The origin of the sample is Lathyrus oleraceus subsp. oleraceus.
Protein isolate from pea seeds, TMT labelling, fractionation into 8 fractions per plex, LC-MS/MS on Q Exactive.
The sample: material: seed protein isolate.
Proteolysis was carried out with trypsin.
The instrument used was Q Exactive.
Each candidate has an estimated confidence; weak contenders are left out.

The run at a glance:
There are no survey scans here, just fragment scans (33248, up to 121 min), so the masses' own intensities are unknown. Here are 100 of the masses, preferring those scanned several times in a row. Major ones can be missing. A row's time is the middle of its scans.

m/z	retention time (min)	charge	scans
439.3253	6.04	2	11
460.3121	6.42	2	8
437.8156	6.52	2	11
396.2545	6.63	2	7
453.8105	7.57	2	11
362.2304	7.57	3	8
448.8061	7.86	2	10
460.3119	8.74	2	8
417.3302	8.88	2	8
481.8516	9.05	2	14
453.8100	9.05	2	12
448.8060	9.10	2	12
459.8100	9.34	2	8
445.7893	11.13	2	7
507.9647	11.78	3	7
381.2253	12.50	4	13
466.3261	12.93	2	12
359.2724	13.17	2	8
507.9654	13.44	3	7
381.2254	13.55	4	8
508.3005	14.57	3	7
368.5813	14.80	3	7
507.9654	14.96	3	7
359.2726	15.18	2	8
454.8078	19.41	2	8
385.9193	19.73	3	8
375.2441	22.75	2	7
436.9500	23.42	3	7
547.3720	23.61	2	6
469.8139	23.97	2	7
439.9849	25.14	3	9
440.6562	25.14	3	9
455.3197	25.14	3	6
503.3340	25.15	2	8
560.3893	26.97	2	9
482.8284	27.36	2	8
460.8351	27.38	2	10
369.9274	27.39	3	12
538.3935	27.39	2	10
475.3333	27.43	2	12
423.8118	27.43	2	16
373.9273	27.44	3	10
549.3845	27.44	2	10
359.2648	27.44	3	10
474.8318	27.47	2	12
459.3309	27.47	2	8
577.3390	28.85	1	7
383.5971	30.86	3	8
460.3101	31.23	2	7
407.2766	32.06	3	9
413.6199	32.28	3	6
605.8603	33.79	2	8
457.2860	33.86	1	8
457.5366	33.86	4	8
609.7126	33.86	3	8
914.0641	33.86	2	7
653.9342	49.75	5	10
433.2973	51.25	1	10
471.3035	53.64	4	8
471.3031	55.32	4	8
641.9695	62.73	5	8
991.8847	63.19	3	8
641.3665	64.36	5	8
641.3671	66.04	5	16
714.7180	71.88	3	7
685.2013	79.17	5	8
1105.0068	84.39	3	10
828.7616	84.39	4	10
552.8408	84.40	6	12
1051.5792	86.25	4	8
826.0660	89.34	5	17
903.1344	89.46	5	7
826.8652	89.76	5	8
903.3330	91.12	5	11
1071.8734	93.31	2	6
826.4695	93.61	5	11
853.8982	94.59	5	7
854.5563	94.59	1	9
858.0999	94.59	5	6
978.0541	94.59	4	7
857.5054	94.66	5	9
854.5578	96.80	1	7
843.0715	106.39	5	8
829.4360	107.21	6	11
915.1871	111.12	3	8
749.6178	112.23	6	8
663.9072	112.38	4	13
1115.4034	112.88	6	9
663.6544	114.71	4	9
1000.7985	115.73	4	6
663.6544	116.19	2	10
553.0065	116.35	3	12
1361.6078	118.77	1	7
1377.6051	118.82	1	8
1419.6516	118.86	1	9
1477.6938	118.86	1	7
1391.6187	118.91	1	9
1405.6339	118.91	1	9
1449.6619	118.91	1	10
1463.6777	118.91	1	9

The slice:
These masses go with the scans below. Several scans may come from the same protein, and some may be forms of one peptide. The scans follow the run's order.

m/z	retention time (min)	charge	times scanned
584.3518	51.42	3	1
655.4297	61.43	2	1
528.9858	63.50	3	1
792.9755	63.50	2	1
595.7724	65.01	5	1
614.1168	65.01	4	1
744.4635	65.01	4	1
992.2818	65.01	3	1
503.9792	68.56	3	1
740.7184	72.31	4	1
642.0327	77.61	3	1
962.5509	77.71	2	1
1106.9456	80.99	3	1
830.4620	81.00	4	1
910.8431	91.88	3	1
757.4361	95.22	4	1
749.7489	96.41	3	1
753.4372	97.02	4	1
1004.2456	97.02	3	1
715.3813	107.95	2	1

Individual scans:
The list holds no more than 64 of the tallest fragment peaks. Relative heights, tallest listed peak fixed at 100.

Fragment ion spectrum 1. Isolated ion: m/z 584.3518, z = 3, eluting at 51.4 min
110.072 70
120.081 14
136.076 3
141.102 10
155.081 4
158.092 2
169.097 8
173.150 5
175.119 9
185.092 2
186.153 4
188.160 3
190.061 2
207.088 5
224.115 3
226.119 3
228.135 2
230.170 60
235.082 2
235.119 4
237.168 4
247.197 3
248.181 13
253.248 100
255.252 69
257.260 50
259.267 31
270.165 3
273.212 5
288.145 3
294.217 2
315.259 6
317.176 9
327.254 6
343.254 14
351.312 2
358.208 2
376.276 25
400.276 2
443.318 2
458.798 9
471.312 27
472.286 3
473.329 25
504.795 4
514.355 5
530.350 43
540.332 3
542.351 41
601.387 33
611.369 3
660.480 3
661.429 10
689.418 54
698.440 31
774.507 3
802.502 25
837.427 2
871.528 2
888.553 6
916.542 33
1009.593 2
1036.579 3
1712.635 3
Peptide call: (tmt)-LQAFLNHPAGPK(tmt)
P(correct): 0.99
Source protein: Mitochondrial pyruvate carrier (KIW84_014820, A0A9D5BP28)
Assignments:
H immonium	110.072
intact tag	230.170
b4	689.418
y3	530.350
b3	542.351
y4	601.387
b6	916.542
y5	698.440
b2	471.312
b5	802.502
y1	376.276
y2	473.329
F immonium	120.081
b1	343.254
PA-CO internal	141.102
PA internal	169.097
a6	888.553
a1	315.259
a3	514.355
HP internal	235.119
GP internal	155.081
y2 2+	237.168
a5	774.507
PAG internal	226.119
b7-NH3	1036.579
LN internal	228.135
a2	443.318

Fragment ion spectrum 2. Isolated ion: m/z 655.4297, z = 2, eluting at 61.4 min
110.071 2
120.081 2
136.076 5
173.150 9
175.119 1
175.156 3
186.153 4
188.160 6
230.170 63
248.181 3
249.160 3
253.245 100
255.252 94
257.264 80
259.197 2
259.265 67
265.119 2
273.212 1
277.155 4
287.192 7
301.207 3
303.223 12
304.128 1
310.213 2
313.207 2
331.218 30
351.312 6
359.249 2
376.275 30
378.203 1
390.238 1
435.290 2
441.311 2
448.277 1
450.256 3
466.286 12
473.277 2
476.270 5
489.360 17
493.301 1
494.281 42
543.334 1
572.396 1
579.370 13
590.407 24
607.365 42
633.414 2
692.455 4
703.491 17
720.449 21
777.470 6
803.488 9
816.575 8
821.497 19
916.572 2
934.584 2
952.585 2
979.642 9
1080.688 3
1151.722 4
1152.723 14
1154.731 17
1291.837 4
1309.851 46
Peptide call: (tmt)-TYLLTLK(tmt)
P(correct): 0.99
Source protein: ATP synthase 24 kDa subunit, mitochondrial (KIW84_071369, A0A9D4VI41)
Assignments:
intact tag	230.170
parent	1309.851
b2	494.281
b3	607.365
y1	376.275
b1	331.218
y3	590.407
b4	720.449
b5	821.497
y4	703.491
y2	489.360
a3	579.370
a1	303.223
a2	466.286
b5-H2O	803.488
y6	979.642
y5	816.575
Y immonium	136.076
b2-H2O	476.270
a4	692.455
b6	934.584
b6-H2O	916.572
y1-NH3	359.249
y3-H2O	572.396
YLL internal	390.238

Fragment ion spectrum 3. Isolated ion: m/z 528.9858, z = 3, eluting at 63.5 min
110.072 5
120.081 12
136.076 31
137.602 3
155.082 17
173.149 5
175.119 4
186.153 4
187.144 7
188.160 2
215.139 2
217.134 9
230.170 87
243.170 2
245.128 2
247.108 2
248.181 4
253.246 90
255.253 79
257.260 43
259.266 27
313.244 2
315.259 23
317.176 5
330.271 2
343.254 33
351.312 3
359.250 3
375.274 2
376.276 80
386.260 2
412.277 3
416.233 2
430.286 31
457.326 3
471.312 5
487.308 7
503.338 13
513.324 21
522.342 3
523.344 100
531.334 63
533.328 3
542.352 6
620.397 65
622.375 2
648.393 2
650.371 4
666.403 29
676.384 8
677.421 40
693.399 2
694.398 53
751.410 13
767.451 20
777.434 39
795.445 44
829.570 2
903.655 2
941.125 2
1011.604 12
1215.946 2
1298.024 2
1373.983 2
Peptide call: (tmt)-ISTYTIGPFK(tmt)
P(correct): 0.99
Source protein: Heat shock 70 kDa protein 14 (KIW84_058227, A0A9D4X5D0)
Assignments:
y2	523.344
intact tag	230.170
y1	376.276
y3	620.397
b3	531.334
b4	694.398
b5	795.445
y4	677.421
b5-H2O	777.434
b1	343.254
b2	430.286
Y immonium	136.076
a4	666.403
a1	315.259
b3-H2O	513.324
a5	767.451
GP internal	155.082
a3	503.338
F immonium	120.081
PF-CO internal	217.134
b4-H2O	676.384
TI-CO internal	187.144
y1-NH3	359.250
b2-H2O	412.277
PF internal	245.128
TI internal	215.139

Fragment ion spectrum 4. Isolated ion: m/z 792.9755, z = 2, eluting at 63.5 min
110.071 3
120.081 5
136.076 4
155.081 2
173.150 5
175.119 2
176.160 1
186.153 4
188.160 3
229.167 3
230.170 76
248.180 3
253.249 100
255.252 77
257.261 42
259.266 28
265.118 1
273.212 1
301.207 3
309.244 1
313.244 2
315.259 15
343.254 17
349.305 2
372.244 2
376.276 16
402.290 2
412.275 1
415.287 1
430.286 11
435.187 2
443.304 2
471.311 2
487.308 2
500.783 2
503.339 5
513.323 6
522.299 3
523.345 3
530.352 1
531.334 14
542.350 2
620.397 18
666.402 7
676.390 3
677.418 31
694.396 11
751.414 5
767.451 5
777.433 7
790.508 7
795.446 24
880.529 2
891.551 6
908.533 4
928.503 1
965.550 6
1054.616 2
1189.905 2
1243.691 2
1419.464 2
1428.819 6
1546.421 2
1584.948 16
Same neutral mass as scan 3, at another charge and at about the same time. Recurring here: scan 3's b2, b3, b4, b5, y1, y2, y3 and y4.
Peptide call: (tmt)-ISTYTIGPFK(tmt)
P(correct): 0.99
Source protein: Heat shock 70 kDa protein 14 (KIW84_058227, A0A9D4X5D0)
Assignments:
intact tag	230.170
y4	677.418
b5	795.446
y3	620.397
b1	343.254
y1	376.276
parent	1584.948
a1	315.259
b3	531.334
b4	694.396
b2	430.286
a4	666.402
y5	790.508
b5-H2O	777.433
b7	965.550
y6	891.551
b3-H2O	513.323
a5	767.451
a3	503.339
F immonium	120.081
b6	908.533
Y immonium	136.076
y2	523.345
b4-H2O	676.390
a6	880.529
y7	1054.616
a2	402.290
b2-H2O	412.275

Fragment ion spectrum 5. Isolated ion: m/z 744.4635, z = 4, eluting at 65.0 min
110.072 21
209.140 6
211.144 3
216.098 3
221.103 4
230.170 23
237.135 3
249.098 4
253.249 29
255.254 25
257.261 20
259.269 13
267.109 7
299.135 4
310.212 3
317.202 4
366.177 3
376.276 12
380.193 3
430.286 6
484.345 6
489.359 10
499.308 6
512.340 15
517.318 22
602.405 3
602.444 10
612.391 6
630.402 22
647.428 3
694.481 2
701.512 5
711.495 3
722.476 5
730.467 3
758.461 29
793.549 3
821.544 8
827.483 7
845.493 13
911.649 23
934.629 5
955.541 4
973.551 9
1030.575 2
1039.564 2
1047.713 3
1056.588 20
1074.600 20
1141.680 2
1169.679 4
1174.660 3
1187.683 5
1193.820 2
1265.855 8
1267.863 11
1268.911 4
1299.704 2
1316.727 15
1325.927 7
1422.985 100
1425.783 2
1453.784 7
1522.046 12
Peptide call: (tmt)-SLSLQSQTIEHVPGK(tmt)PLVLLK(tmt)
P(correct): 0.99
Source protein: N-acyl-aliphatic-L-amino acid amidohydrolase (KIW84_063188, A0A9D5A6G7)
Assignments:
y9	1422.985
b5	758.461
intact tag	230.170
y6	911.649
b4	630.402
b3	517.318
H immonium	110.072
b8	1074.600
b8-H2O	1056.588
b10	1316.727
PGK(tmt) internal	512.340
b6	845.493
y1	376.276
y10	1522.046
y3	602.444
y2	489.359
b7	973.551
y11-NH3 2+	821.544
EH internal	267.109
y8	1325.927
b6-H2O	827.483
b11	1453.784
b2	430.286
HV-CO internal	209.140
b3-H2O	499.308
b4-H2O	612.391
PGK(tmt)PL internal	722.476
b9	1187.683
y4	701.512
b7-H2O	955.541
EH-H2O internal	249.098
b9-H2O	1169.679
b1	317.202
y7	1268.911
HV internal	237.135
EHV internal	366.177
a4	602.405
PL internal	211.144
IEH internal	380.193
QS internal	216.098
a5	730.467
PLV internal	310.212
b10-NH3	1299.704
a11	1425.783

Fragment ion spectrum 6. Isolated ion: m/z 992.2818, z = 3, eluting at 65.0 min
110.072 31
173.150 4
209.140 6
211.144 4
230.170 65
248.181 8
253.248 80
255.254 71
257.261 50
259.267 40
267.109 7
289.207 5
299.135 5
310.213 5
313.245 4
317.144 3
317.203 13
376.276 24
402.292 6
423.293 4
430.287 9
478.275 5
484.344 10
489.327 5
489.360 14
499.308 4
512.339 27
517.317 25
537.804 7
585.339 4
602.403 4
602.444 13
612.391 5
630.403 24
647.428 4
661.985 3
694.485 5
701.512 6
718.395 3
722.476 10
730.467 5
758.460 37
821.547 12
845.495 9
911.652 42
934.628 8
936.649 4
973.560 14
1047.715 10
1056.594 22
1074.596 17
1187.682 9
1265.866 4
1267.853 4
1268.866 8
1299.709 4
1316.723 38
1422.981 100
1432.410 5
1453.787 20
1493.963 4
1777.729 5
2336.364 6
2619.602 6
The same neutral mass as scan 5, at another charge and at about the same time. Recurring here: that scan's b10, b11, y1, y2, y3, y4, y6 and y9.
Peptide call: (tmt)-SLSLQSQTIEHVPGK(tmt)PLVLLK(tmt)
P(correct): 0.99
Source protein: N-acyl-aliphatic-L-amino acid amidohydrolase (KIW84_063188, A0A9D5A6G7)
Assignments:
y9	1422.981
intact tag	230.170
y6	911.652
b10	1316.723
b5	758.460
H immonium	110.072
PGK(tmt) internal	512.339
b3	517.317
y1	376.276
b4	630.403
b8-H2O	1056.594
b11	1453.787
b8	1074.596
y2	489.360
b7	973.560
y3	602.444
b1	317.203
y11-NH3 2+	821.547
PGK(tmt)PL internal	722.476
b6	845.495
b9	1187.682
b2	430.287
EH internal	267.109
y4	701.512
a2	402.292
PLV internal	310.213
a1	289.207
a3	489.327
a5	730.467
b4-H2O	612.391
SQT-H2O internal	299.135
b10-NH3	1299.709
b3-H2O	499.308
PL internal	211.144
SQT internal	317.144
b11-H2O 2+	718.395

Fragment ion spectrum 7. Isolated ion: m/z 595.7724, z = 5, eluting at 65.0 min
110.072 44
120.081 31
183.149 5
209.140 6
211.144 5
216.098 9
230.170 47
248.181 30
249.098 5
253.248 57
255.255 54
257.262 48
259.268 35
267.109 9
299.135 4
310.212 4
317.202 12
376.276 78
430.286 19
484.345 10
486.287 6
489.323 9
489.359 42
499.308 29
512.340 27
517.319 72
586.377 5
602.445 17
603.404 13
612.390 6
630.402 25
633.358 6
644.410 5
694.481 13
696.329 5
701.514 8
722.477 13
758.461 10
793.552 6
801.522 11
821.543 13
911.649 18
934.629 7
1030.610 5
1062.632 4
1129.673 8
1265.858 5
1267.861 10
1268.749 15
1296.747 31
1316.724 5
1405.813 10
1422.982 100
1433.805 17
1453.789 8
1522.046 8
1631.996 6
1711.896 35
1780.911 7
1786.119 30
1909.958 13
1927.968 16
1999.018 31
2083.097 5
Same neutral mass as scan 5, at another charge and at about the same time. Shared peaks include that scan's b11, y1, y2, y3, y4, y6, y9 and y10.
Peptide call: (tmt)-SLSLQSQTIEHVPGK(tmt)PLVLLK(tmt)
P(correct): 0.99
Source protein: N-acyl-aliphatic-L-amino acid amidohydrolase (KIW84_063188, A0A9D5A6G7)
Assignments:
y9	1422.982
y1	376.276
b3	517.319
intact tag	230.170
H immonium	110.072
y2	489.359
b3-H2O	499.308
PGK(tmt) internal	512.340
b4	630.402
b2	430.286
y6	911.649
y3	602.445
y11-NH3 2+	821.543
PGK(tmt)PL internal	722.477
b1	317.202
b5	758.461
EH internal	267.109
QS internal	216.098
a3	489.323
y10	1522.046
b11	1453.789
y4	701.514
b4-H2O	612.390
b10	1316.724
PL internal	211.144
PL-CO internal	183.149
EH-H2O internal	249.098
PLV internal	310.212

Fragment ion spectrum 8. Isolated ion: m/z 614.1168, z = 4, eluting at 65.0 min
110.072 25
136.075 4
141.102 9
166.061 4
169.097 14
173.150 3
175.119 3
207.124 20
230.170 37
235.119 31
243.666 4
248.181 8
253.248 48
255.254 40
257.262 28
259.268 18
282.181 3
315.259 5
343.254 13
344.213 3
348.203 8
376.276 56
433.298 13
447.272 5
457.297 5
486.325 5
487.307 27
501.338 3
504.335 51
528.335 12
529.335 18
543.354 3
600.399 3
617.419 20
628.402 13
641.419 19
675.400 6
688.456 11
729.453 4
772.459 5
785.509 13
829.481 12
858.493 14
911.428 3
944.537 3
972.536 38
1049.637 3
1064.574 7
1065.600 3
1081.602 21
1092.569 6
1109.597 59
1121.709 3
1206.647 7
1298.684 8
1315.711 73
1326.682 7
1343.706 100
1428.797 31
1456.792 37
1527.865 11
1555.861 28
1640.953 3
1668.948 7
Peptide call: (tmt)-LWVTENHPHLVLPALQK(tmt)
P(correct): 0.99
Source protein: NADP-dependent oxidoreductase domain-containing protein (KIW84_020077, A0A9D4Y8Q0)
Assignments:
b9	1343.706
a9	1315.711
b7	1109.597
y1	376.276
y2	504.335
b6	972.536
intact tag	230.170
b10	1456.792
HP internal	235.119
a10	1428.797
b11	1555.861
y2-NH3	487.307
H immonium	110.072
a7	1081.602
HP-CO internal	207.124
y3	617.419
b2	529.335
PA internal	169.097
b5	858.493
b1	343.254
y5	785.509
b3	628.402
a11	1527.865
y4	688.456
PA-CO internal	141.102
PHL internal	348.203
b8	1206.647
b9-NH3	1326.682
b12	1668.948
b7-NH3	1092.569
y2-H2O	486.325
PHLV internal	447.272
a1	315.259
b4	729.453
a6	944.537
LPA internal	282.181
a12	1640.953
a2	501.338

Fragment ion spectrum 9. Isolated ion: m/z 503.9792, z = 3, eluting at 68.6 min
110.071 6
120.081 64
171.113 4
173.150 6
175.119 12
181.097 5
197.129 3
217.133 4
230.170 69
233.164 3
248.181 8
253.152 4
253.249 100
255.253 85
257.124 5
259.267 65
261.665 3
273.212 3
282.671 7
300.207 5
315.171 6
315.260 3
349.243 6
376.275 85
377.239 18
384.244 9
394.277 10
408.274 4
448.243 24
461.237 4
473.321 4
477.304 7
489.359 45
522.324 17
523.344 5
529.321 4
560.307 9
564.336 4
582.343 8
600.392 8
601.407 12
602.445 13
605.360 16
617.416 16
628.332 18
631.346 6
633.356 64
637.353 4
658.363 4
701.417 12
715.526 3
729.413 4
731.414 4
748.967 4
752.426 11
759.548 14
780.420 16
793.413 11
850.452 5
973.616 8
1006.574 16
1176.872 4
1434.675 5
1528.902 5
Peptide call: (tmt)-FQQFLQIK(tmt)
P(correct): 0.95
Source protein: a variant or close relative of N-acyl-aliphatic-L-amino acid amidohydrolase (KIW84_063188, A0A9D5A6G7)
Assignments:
y1	376.275
intact tag	230.170
F immonium	120.081
b3	633.356
y2	489.359
b1	377.239
a3	605.360
y3	617.416
b4	780.420
a4	752.426
y3-NH3	600.392
a2	477.304
a1	349.243

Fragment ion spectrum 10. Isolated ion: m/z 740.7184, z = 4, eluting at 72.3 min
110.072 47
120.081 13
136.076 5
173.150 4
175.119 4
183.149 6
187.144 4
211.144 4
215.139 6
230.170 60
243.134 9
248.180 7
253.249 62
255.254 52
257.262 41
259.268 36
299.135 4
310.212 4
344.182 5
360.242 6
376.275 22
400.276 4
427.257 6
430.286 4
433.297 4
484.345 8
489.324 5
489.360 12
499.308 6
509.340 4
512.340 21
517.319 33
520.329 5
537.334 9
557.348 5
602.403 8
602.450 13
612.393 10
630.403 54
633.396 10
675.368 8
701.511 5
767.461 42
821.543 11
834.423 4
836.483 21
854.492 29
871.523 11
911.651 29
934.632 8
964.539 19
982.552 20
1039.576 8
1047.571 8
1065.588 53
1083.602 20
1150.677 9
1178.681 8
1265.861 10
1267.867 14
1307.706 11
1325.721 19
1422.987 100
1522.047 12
Peptide call: (tmt)-SLSLHSQTIELVPGK(tmt)PLVLLK(tmt)
P(correct): 0.99
Source protein: a variant or close relative of N-acyl-aliphatic-L-amino acid amidohydrolase (KIW84_063188, A0A9D5A6G7)
Assignments:
y9	1422.987
intact tag	230.170
b4	630.403
b8-H2O	1065.588
H immonium	110.072
b5	767.461
b3	517.319
b6	854.492
y6	911.651
y1	376.275
b6-H2O	836.483
PGK(tmt) internal	512.340
b8	1083.602
b7	982.552
b7-H2O	964.539
b10	1325.721
y3	602.450
y2	489.360
y10	1522.047
b10-H2O	1307.706
PGK(tmt)PLV internal	821.543
y19 4+	633.396
b4-H2O	612.393
IE internal	243.134
b9-H2O	1178.681
b3-H2O	499.308
PL-CO internal	183.149
TI internal	215.139
y4	701.511
a3	489.324
TIE internal	344.182
LVP internal	310.212
b2	430.286
PL internal	211.144
TI-CO internal	187.144

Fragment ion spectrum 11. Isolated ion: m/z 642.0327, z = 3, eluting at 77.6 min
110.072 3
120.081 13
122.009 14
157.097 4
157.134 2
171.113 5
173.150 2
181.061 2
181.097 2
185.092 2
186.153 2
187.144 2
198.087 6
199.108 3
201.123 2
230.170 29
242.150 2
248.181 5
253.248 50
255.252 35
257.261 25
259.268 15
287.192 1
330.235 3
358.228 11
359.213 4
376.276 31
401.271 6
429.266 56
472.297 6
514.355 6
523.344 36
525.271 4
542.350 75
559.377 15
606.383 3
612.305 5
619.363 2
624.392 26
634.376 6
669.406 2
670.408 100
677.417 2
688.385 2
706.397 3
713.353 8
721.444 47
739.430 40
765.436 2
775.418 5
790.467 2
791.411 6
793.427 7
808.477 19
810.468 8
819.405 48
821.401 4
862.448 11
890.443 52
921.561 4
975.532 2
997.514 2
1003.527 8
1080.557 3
Peptide call: [+229.1629]-GAALQC[+45.9877]AILSPTFK[+229.1629]
P(correct): 0.90
Source protein: Heat shock 70 kDa protein 14 (KIW84_058227, A0A9D4X5D0)
Assignments:
b5	670.408
b4	542.350
b3	429.266
b7	890.443
b6	819.405
y4	721.444
y2	523.344
y1	376.276
intact tag	230.170
y3	624.392
y5	808.477
F immonium	120.081
a7	862.448
b2	358.228
b8	1003.527
a4	514.355
a6	791.411
a3	401.271
y12-NH3 2+	775.418
PT-CO internal	171.113
y6	921.561
SP-CO internal	157.097
PT internal	199.108
a2	330.235
y3-H2O	606.383
SP internal	185.092
PT-H2O internal	181.097
LS internal	201.123
LQ internal	242.150
y5-H2O	790.467
a8	975.532
b1	287.192

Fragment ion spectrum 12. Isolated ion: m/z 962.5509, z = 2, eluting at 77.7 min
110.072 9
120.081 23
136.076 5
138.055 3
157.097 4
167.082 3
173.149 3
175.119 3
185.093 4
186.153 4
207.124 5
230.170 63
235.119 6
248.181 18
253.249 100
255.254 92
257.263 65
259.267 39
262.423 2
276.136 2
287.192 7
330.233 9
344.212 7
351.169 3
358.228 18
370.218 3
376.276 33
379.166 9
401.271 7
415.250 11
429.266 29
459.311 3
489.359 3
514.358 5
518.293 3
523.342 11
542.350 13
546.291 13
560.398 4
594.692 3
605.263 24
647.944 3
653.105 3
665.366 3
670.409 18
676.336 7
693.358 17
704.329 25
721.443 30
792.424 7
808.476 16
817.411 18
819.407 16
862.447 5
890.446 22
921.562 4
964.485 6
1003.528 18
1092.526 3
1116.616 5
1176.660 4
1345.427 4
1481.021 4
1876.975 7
Same neutral mass as scan 11, in a different charge state and at about the same time. The peaks in common include that scan's b6, b7, b8, y1, y2, y4, y5 and y6.
Peptide call: [+229.1629]-GAALQC[+45.9877]AILSPTFK[+229.1629]
P(correct): 0.90
Source protein: Heat shock 70 kDa protein 14 (KIW84_058227, A0A9D4X5D0)
Assignments:
intact tag	230.170
y1	376.276
y4	721.443
b3	429.266
F immonium	120.081
b7	890.446
b5	670.409
b2	358.228
b8	1003.528
b6	819.407
y5	808.476
b4	542.350
y2	523.342
a2	330.233
a3	401.271
b1	287.192
a4	514.358
a7	862.447
b9	1116.616
y6	921.562

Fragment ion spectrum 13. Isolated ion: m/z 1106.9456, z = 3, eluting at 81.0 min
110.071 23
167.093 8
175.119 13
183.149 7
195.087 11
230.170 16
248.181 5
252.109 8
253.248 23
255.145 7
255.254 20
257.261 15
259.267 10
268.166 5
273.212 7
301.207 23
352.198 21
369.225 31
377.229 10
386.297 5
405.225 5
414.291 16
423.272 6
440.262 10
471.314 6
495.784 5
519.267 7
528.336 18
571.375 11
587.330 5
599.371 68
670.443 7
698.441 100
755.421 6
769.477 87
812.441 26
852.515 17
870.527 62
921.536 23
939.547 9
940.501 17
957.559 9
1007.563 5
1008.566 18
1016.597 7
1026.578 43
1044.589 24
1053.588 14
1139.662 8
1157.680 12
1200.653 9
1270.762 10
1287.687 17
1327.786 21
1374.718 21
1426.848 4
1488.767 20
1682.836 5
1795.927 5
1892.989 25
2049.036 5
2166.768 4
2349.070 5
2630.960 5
Peptide call: (tmt)-ALGGAVATSSLLGVPLGHNSSFLQGPAFAPPR
P(correct): 0.99
Source protein: arginase (KIW84_076429, A0A9D4VY69)
Assignments:
b6	698.441
b7	769.477
b5	599.371
b8	870.527
b10-H2O	1026.578
y3	369.225
y8	812.441
y18	1892.989
b10	1044.589
b1	301.207
H immonium	110.071
y13	1374.718
y3-NH3	352.198
b13	1327.786
y14	1488.767
b4	528.336
b8-H2O	852.515
y12	1287.687
y9	940.501
intact tag	230.170
b2	414.291
y10	1053.588
y1	175.119
b11	1157.680
a5	571.375
GH internal	195.087
y4	440.262
b12	1270.762
b9-H2O	939.547
b9	957.559
y11	1200.653
GH-CO internal	167.093
b11-H2O	1139.662
HN internal	252.109
a6	670.443
a1	273.212
PLGHN internal	519.267
a10	1016.597
y2-NH3	255.145
y7	755.421
b3	471.314
PLGH internal	405.225
y16	1682.836
PLG internal	268.166
a2	386.297
y17	1795.927
y5	587.330
b20-H2O 2+	1007.563
b14	1426.848

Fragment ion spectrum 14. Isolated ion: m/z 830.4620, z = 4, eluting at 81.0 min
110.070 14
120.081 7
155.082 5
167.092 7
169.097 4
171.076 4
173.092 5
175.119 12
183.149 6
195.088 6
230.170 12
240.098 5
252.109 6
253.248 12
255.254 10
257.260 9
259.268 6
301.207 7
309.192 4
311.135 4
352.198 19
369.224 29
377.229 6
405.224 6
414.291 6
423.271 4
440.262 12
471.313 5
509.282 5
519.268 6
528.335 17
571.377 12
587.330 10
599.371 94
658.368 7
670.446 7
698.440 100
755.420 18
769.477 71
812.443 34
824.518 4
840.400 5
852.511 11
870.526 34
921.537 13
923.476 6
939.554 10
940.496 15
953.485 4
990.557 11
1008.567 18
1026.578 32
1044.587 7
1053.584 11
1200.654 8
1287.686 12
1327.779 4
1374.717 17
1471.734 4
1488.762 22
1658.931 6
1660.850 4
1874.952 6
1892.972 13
Same neutral mass as scan 13, at another charge and at about the same time. Shared peaks include scan 13's y8, y9, y10, y11, y12, y13, y14 and y18.
Peptide call: (tmt)-ALGGAVATSSLLGVPLGHNSSFLQGPAFAPPR
P(correct): 0.99
Source protein: arginase (KIW84_076429, A0A9D4VY69)
Assignments:
b6	698.440
b5	599.371
b7	769.477
y8	812.443
b8	870.526
b10-H2O	1026.578
y3	369.224
y14	1488.762
y3-NH3	352.198
y7	755.420
b4	528.335
y13	1374.717
y9	940.496
H immonium	110.070
y18	1892.972
a5	571.377
intact tag	230.170
y12	1287.686
y1	175.119
y4	440.262
y10	1053.584
b8-H2O	852.511
y5	587.330
b9-H2O	939.554
y11	1200.654
b1	301.207
GH-CO internal	167.092
a6	670.446
F immonium	120.081
y6	658.368
b10	1044.587
PLGH internal	405.224
y9-NH3	923.476
HN internal	252.109
b2	414.291
y18-H2O	1874.952
PLGHN internal	519.268
GH internal	195.088
GP internal	155.082
b3	471.313
AT internal	173.092
y14-NH3	1471.734
PA internal	169.097
b13	1327.779

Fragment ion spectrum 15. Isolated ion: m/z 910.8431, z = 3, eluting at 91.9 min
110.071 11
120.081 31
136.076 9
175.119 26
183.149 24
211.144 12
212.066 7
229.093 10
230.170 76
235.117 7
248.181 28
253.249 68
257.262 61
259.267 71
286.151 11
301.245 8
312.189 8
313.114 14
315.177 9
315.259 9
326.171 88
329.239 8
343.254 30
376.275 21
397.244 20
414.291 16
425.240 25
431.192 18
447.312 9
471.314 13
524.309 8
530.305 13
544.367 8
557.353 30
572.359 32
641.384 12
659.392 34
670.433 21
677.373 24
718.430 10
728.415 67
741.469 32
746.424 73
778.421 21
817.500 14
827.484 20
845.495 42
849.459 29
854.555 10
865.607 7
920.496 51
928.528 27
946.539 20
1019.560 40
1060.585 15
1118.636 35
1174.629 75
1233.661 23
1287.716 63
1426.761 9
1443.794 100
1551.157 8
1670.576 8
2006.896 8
Peptide call: (tmt)-LAGTSSVTNNLPLDVVAATFNLQR
P(correct): 0.75
Could also be: other - 0.25
Assignments:
y13	1443.794
PLD internal	326.171
intact tag	230.170
b10	1174.629
b6	746.424
b6-H2O	728.415
b11	1287.716
y8	920.496
b7	845.495
y9	1019.560
y10	1118.636
b5	659.392
b4	572.359
F immonium	120.081
b1	343.254
y7	849.459
b8-H2O	928.528
y1	175.119
PLDV internal	425.240
y5	677.373
LP-CO internal	183.149
y11	1233.661
y6	778.421
b8	946.539
b7-H2O	827.484
b2	414.291
b9	1060.585
a7	817.500
y4	530.305
b3	471.314
LP internal	211.144
b5-H2O	641.384
y2-NH3	286.151
NN internal	229.093
a6	718.430
a1	315.259
y13-NH3	1426.761
a4	544.367
PLDVV internal	524.309

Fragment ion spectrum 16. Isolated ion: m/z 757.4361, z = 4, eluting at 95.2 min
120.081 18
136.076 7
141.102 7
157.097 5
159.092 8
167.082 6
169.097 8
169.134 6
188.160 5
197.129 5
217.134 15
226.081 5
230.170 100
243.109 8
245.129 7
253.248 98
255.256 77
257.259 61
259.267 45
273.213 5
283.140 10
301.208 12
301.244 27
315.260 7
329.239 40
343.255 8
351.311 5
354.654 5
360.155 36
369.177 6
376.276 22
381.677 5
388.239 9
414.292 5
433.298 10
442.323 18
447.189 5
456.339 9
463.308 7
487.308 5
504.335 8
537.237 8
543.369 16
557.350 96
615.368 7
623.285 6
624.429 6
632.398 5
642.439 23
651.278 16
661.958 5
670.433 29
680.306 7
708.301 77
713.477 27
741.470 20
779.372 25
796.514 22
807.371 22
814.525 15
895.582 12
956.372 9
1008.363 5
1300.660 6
Peptide call: (tmt)-LLSVATVLPAVNQVEM(ox)NLAWQQK(tmt)
P(correct): 0.90
Source protein: NADP-dependent oxidoreductase domain-containing protein (KIW84_020077, A0A9D4Y8Q0)
Assignments:
intact tag	230.170
b5	713.477
b4	642.439
y1	376.276
b6-H2O	796.514
b3	543.369
b6	814.525
b7-H2O	895.582
b2	456.339
y2	504.335
W immonium	159.092
b1	343.255
y3-NH3	615.368
a1	315.260
b4-H2O	624.429
y2-NH3	487.308
y3	632.398

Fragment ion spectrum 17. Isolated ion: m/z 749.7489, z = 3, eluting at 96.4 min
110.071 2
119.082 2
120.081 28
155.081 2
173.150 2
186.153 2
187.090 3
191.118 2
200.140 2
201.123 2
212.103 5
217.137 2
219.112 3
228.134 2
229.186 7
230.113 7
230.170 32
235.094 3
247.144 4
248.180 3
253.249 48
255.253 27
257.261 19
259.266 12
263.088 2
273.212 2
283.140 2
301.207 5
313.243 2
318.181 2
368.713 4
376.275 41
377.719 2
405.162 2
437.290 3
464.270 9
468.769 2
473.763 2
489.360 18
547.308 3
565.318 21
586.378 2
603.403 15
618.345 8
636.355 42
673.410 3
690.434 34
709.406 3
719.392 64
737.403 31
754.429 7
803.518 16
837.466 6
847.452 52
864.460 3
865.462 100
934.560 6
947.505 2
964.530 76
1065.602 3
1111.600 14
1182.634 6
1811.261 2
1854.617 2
Peptide call: (tmt)-AYTATQVFAMMLSNLK(tmt)
P(correct): 0.99
Source protein: Heat shock 70 kDa protein 14 (KIW84_058227, A0A9D4X5D0)
Assignments:
b6	865.462
b7	964.530
b5-H2O	719.392
b6-H2O	847.452
b4	636.355
y1	376.275
y4	690.434
intact tag	230.170
b5	737.403
F immonium	120.081
b3	565.318
y2	489.360
y5	803.518
y3	603.403
b8	1111.600
b2	464.270
b4-H2O	618.345
TQ internal	230.113
y6	934.560
b9	1182.634
a6	837.466
b1	301.207
TQ-H2O internal	212.103
VF internal	247.144
y7	1065.602
b3-H2O	547.308
a5	709.406
FA internal	219.112
MM-CO internal	235.094
y4-NH3	673.410
MM internal	263.088
FA-CO internal	191.118
y3-NH3	586.378
QV-CO internal	200.140
VFA internal	318.181
LS internal	201.123
a1	273.212
b7-NH3	947.505
QV internal	228.134

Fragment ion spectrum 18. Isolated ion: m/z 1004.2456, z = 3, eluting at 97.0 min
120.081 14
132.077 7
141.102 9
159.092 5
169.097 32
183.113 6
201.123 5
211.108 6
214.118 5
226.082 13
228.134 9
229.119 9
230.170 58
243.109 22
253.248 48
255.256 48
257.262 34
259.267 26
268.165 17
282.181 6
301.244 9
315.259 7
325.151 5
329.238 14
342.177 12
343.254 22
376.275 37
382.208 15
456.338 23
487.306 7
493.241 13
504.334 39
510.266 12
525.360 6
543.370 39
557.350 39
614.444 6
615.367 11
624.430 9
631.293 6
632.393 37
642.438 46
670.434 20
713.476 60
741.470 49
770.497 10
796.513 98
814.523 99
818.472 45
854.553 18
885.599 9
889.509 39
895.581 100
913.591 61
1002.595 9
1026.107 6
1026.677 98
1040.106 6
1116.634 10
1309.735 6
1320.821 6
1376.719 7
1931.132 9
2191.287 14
Compared with scan 16, this peptide measures about 16.00 Da lighter. Shared peaks include scan 16's b2, b3, b4, b5, b6, y1, y2 and y3.
Peptide call: (tmt)-LLSVATVLPAVNQVEMNLAWQQK(tmt)
P(correct): 0.99
Source protein: NADP-dependent oxidoreductase domain-containing protein (KIW84_020077, A0A9D4Y8Q0)
Assignments:
b7-H2O	895.581
b6	814.523
b8	1026.677
b6-H2O	796.513
b7	913.591
b5	713.476
intact tag	230.170
b4	642.438
y4	818.472
y5	889.509
y2	504.334
b3	543.370
y1	376.275
y3	632.393
PA internal	169.097
b2	456.338
b1	343.254
NQ internal	243.109
PAV internal	268.165
PAVN internal	382.208
PAVNQ internal	510.266
VNQ internal	342.177
y3-NH3	615.367
y7	1116.634
y6	1002.595
b4-H2O	624.430
QV internal	228.134
a7	885.599
VE internal	229.119
PA-CO internal	141.102
y9	1376.719
y2-NH3	487.306
a1	315.259
b3-H2O	525.360
LS-H2O internal	183.113
LPA internal	282.181
a4	614.444
VE-H2O internal	211.108
LS internal	201.123
W immonium	159.092
VN internal	214.118

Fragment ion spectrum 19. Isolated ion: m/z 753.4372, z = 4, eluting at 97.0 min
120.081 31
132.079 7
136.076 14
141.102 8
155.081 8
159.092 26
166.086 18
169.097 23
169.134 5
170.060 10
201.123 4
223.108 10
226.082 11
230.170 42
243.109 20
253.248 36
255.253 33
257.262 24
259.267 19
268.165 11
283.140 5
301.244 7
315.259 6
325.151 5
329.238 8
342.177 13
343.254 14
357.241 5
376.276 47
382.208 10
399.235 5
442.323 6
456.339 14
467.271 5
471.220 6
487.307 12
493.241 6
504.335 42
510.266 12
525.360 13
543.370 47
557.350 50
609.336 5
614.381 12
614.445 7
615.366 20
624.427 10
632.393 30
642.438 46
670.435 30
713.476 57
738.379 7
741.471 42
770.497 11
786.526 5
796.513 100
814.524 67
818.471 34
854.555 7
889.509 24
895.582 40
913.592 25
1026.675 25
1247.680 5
The same neutral mass as scan 18, in a different charge state and at about the same time. The peaks in common include that scan's b6, b7, b8, y1, y2, y3, y4 and y5.
Peptide call: (tmt)-LLSVATVLPAVNQVEMNLAWQQK(tmt)
P(correct): 0.99
Source protein: NADP-dependent oxidoreductase domain-containing protein (KIW84_020077, A0A9D4Y8Q0)
Assignments:
b6-H2O	796.513
b6	814.524
b5	713.476
b3	543.370
y1	376.276
b4	642.438
intact tag	230.170
y2	504.335
b7-H2O	895.582
y4	818.471
y3	632.393
W immonium	159.092
b8	1026.675
b7	913.592
y5	889.509
PA internal	169.097
NQ internal	243.109
y3-NH3	615.366
b2	456.339
b1	343.254
b3-H2O	525.360
VNQ internal	342.177
y3-H2O	614.381
y2-NH3	487.307
PAVNQ internal	510.266
PAV internal	268.165
PAVN internal	382.208
b4-H2O	624.427
PA-CO internal	141.102
a4	614.445
a1	315.259
NQVE internal	471.220
y8	1247.680
PAVNQV internal	609.336
a6	786.526
LS internal	201.123

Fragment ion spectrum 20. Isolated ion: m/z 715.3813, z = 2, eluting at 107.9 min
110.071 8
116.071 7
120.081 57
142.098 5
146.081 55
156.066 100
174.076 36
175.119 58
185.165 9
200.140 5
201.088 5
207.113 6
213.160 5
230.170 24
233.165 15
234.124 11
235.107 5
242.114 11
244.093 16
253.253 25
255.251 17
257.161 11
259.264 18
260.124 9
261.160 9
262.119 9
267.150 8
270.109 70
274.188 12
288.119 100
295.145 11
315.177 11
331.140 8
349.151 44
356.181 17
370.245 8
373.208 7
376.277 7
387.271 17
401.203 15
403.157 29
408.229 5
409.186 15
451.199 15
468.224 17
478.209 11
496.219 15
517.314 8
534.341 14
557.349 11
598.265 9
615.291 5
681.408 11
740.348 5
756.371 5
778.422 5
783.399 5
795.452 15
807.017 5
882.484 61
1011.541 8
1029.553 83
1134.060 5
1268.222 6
Peptide call: none found

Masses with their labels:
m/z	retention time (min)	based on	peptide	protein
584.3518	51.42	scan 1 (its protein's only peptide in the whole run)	(tmt)-LQAFLNHPAGPK(tmt)	Mitochondrial pyruvate carrier (A0A9D5BP28) (rests on one peptide)
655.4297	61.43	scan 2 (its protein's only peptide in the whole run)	(tmt)-TYLLTLK(tmt)	ATP synthase 24 kDa subunit, mitochondrial (A0A9D4VI41) (rests on one peptide)
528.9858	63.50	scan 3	(tmt)-ISTYTIGPFK(tmt)	Heat shock 70 kDa protein 14 (A0A9D4X5D0)
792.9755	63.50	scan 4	(tmt)-ISTYTIGPFK(tmt)	Heat shock 70 kDa protein 14 (A0A9D4X5D0)
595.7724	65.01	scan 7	(tmt)-SLSLQSQTIEHVPGK(tmt)PLVLLK(tmt)	N-acyl-aliphatic-L-amino acid amidohydrolase (A0A9D5A6G7)
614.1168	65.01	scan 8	(tmt)-LWVTENHPHLVLPALQK(tmt)	NADP-dependent oxidoreductase domain-containing protein (A0A9D4Y8Q0)
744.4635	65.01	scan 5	(tmt)-SLSLQSQTIEHVPGK(tmt)PLVLLK(tmt)	N-acyl-aliphatic-L-amino acid amidohydrolase (A0A9D5A6G7)
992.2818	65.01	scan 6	(tmt)-SLSLQSQTIEHVPGK(tmt)PLVLLK(tmt)	N-acyl-aliphatic-L-amino acid amidohydrolase (A0A9D5A6G7)
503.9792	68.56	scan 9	(tmt)-FQQFLQIK(tmt)	a variant or close relative of N-acyl-aliphatic-L-amino acid amidohydrolase (A0A9D5A6G7)
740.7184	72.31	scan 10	(tmt)-SLSLHSQTIELVPGK(tmt)PLVLLK(tmt)	a variant or close relative of N-acyl-aliphatic-L-amino acid amidohydrolase (A0A9D5A6G7)
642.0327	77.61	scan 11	[+229.1629]-GAALQC[+45.9877]AILSPTFK[+229.1629]	Heat shock 70 kDa protein 14 (A0A9D4X5D0)
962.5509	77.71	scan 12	[+229.1629]-GAALQC[+45.9877]AILSPTFK[+229.1629]	Heat shock 70 kDa protein 14 (A0A9D4X5D0)
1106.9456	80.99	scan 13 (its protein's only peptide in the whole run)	(tmt)-ALGGAVATSSLLGVPLGHNSSFLQGPAFAPPR	arginase (A0A9D4VY69) (rests on one peptide)
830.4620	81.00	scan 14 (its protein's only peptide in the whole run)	(tmt)-ALGGAVATSSLLGVPLGHNSSFLQGPAFAPPR	arginase (A0A9D4VY69) (rests on one peptide)
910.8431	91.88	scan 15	(tmt)-LAGTSSVTNNLPLDVVAATFNLQR (uncertain)	-
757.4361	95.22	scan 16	(tmt)-LLSVATVLPAVNQVEM(ox)NLAWQQK(tmt)	NADP-dependent oxidoreductase domain-containing protein (A0A9D4Y8Q0)
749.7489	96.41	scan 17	(tmt)-AYTATQVFAMMLSNLK(tmt)	Heat shock 70 kDa protein 14 (A0A9D4X5D0)
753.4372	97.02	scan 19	(tmt)-LLSVATVLPAVNQVEMNLAWQQK(tmt)	NADP-dependent oxidoreductase domain-containing protein (A0A9D4Y8Q0)
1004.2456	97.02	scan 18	(tmt)-LLSVATVLPAVNQVEMNLAWQQK(tmt)	NADP-dependent oxidoreductase domain-containing protein (A0A9D4Y8Q0)
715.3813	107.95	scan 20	unknown	-

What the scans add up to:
- Scans 3, 4, 11, 12 and 17: 3 peptides of Heat shock 70 kDa protein 14 (KIW84_058227, A0A9D4X5D0). These scans cover residues 111-126, 372-385 and 462-471 of its 865 residues.
- Scans 5, 6, 7, 9 and 10: 3 peptides of N-acyl-aliphatic-L-amino acid amidohydrolase (KIW84_063188, A0A9D5A6G7) or of its close relatives.
- Scans 8, 16, 18 and 19: 2 peptides of NADP-dependent oxidoreductase domain-containing protein (KIW84_020077, A0A9D4Y8Q0). These scans cover residues 88-104 and 176-198 of its 314 residues.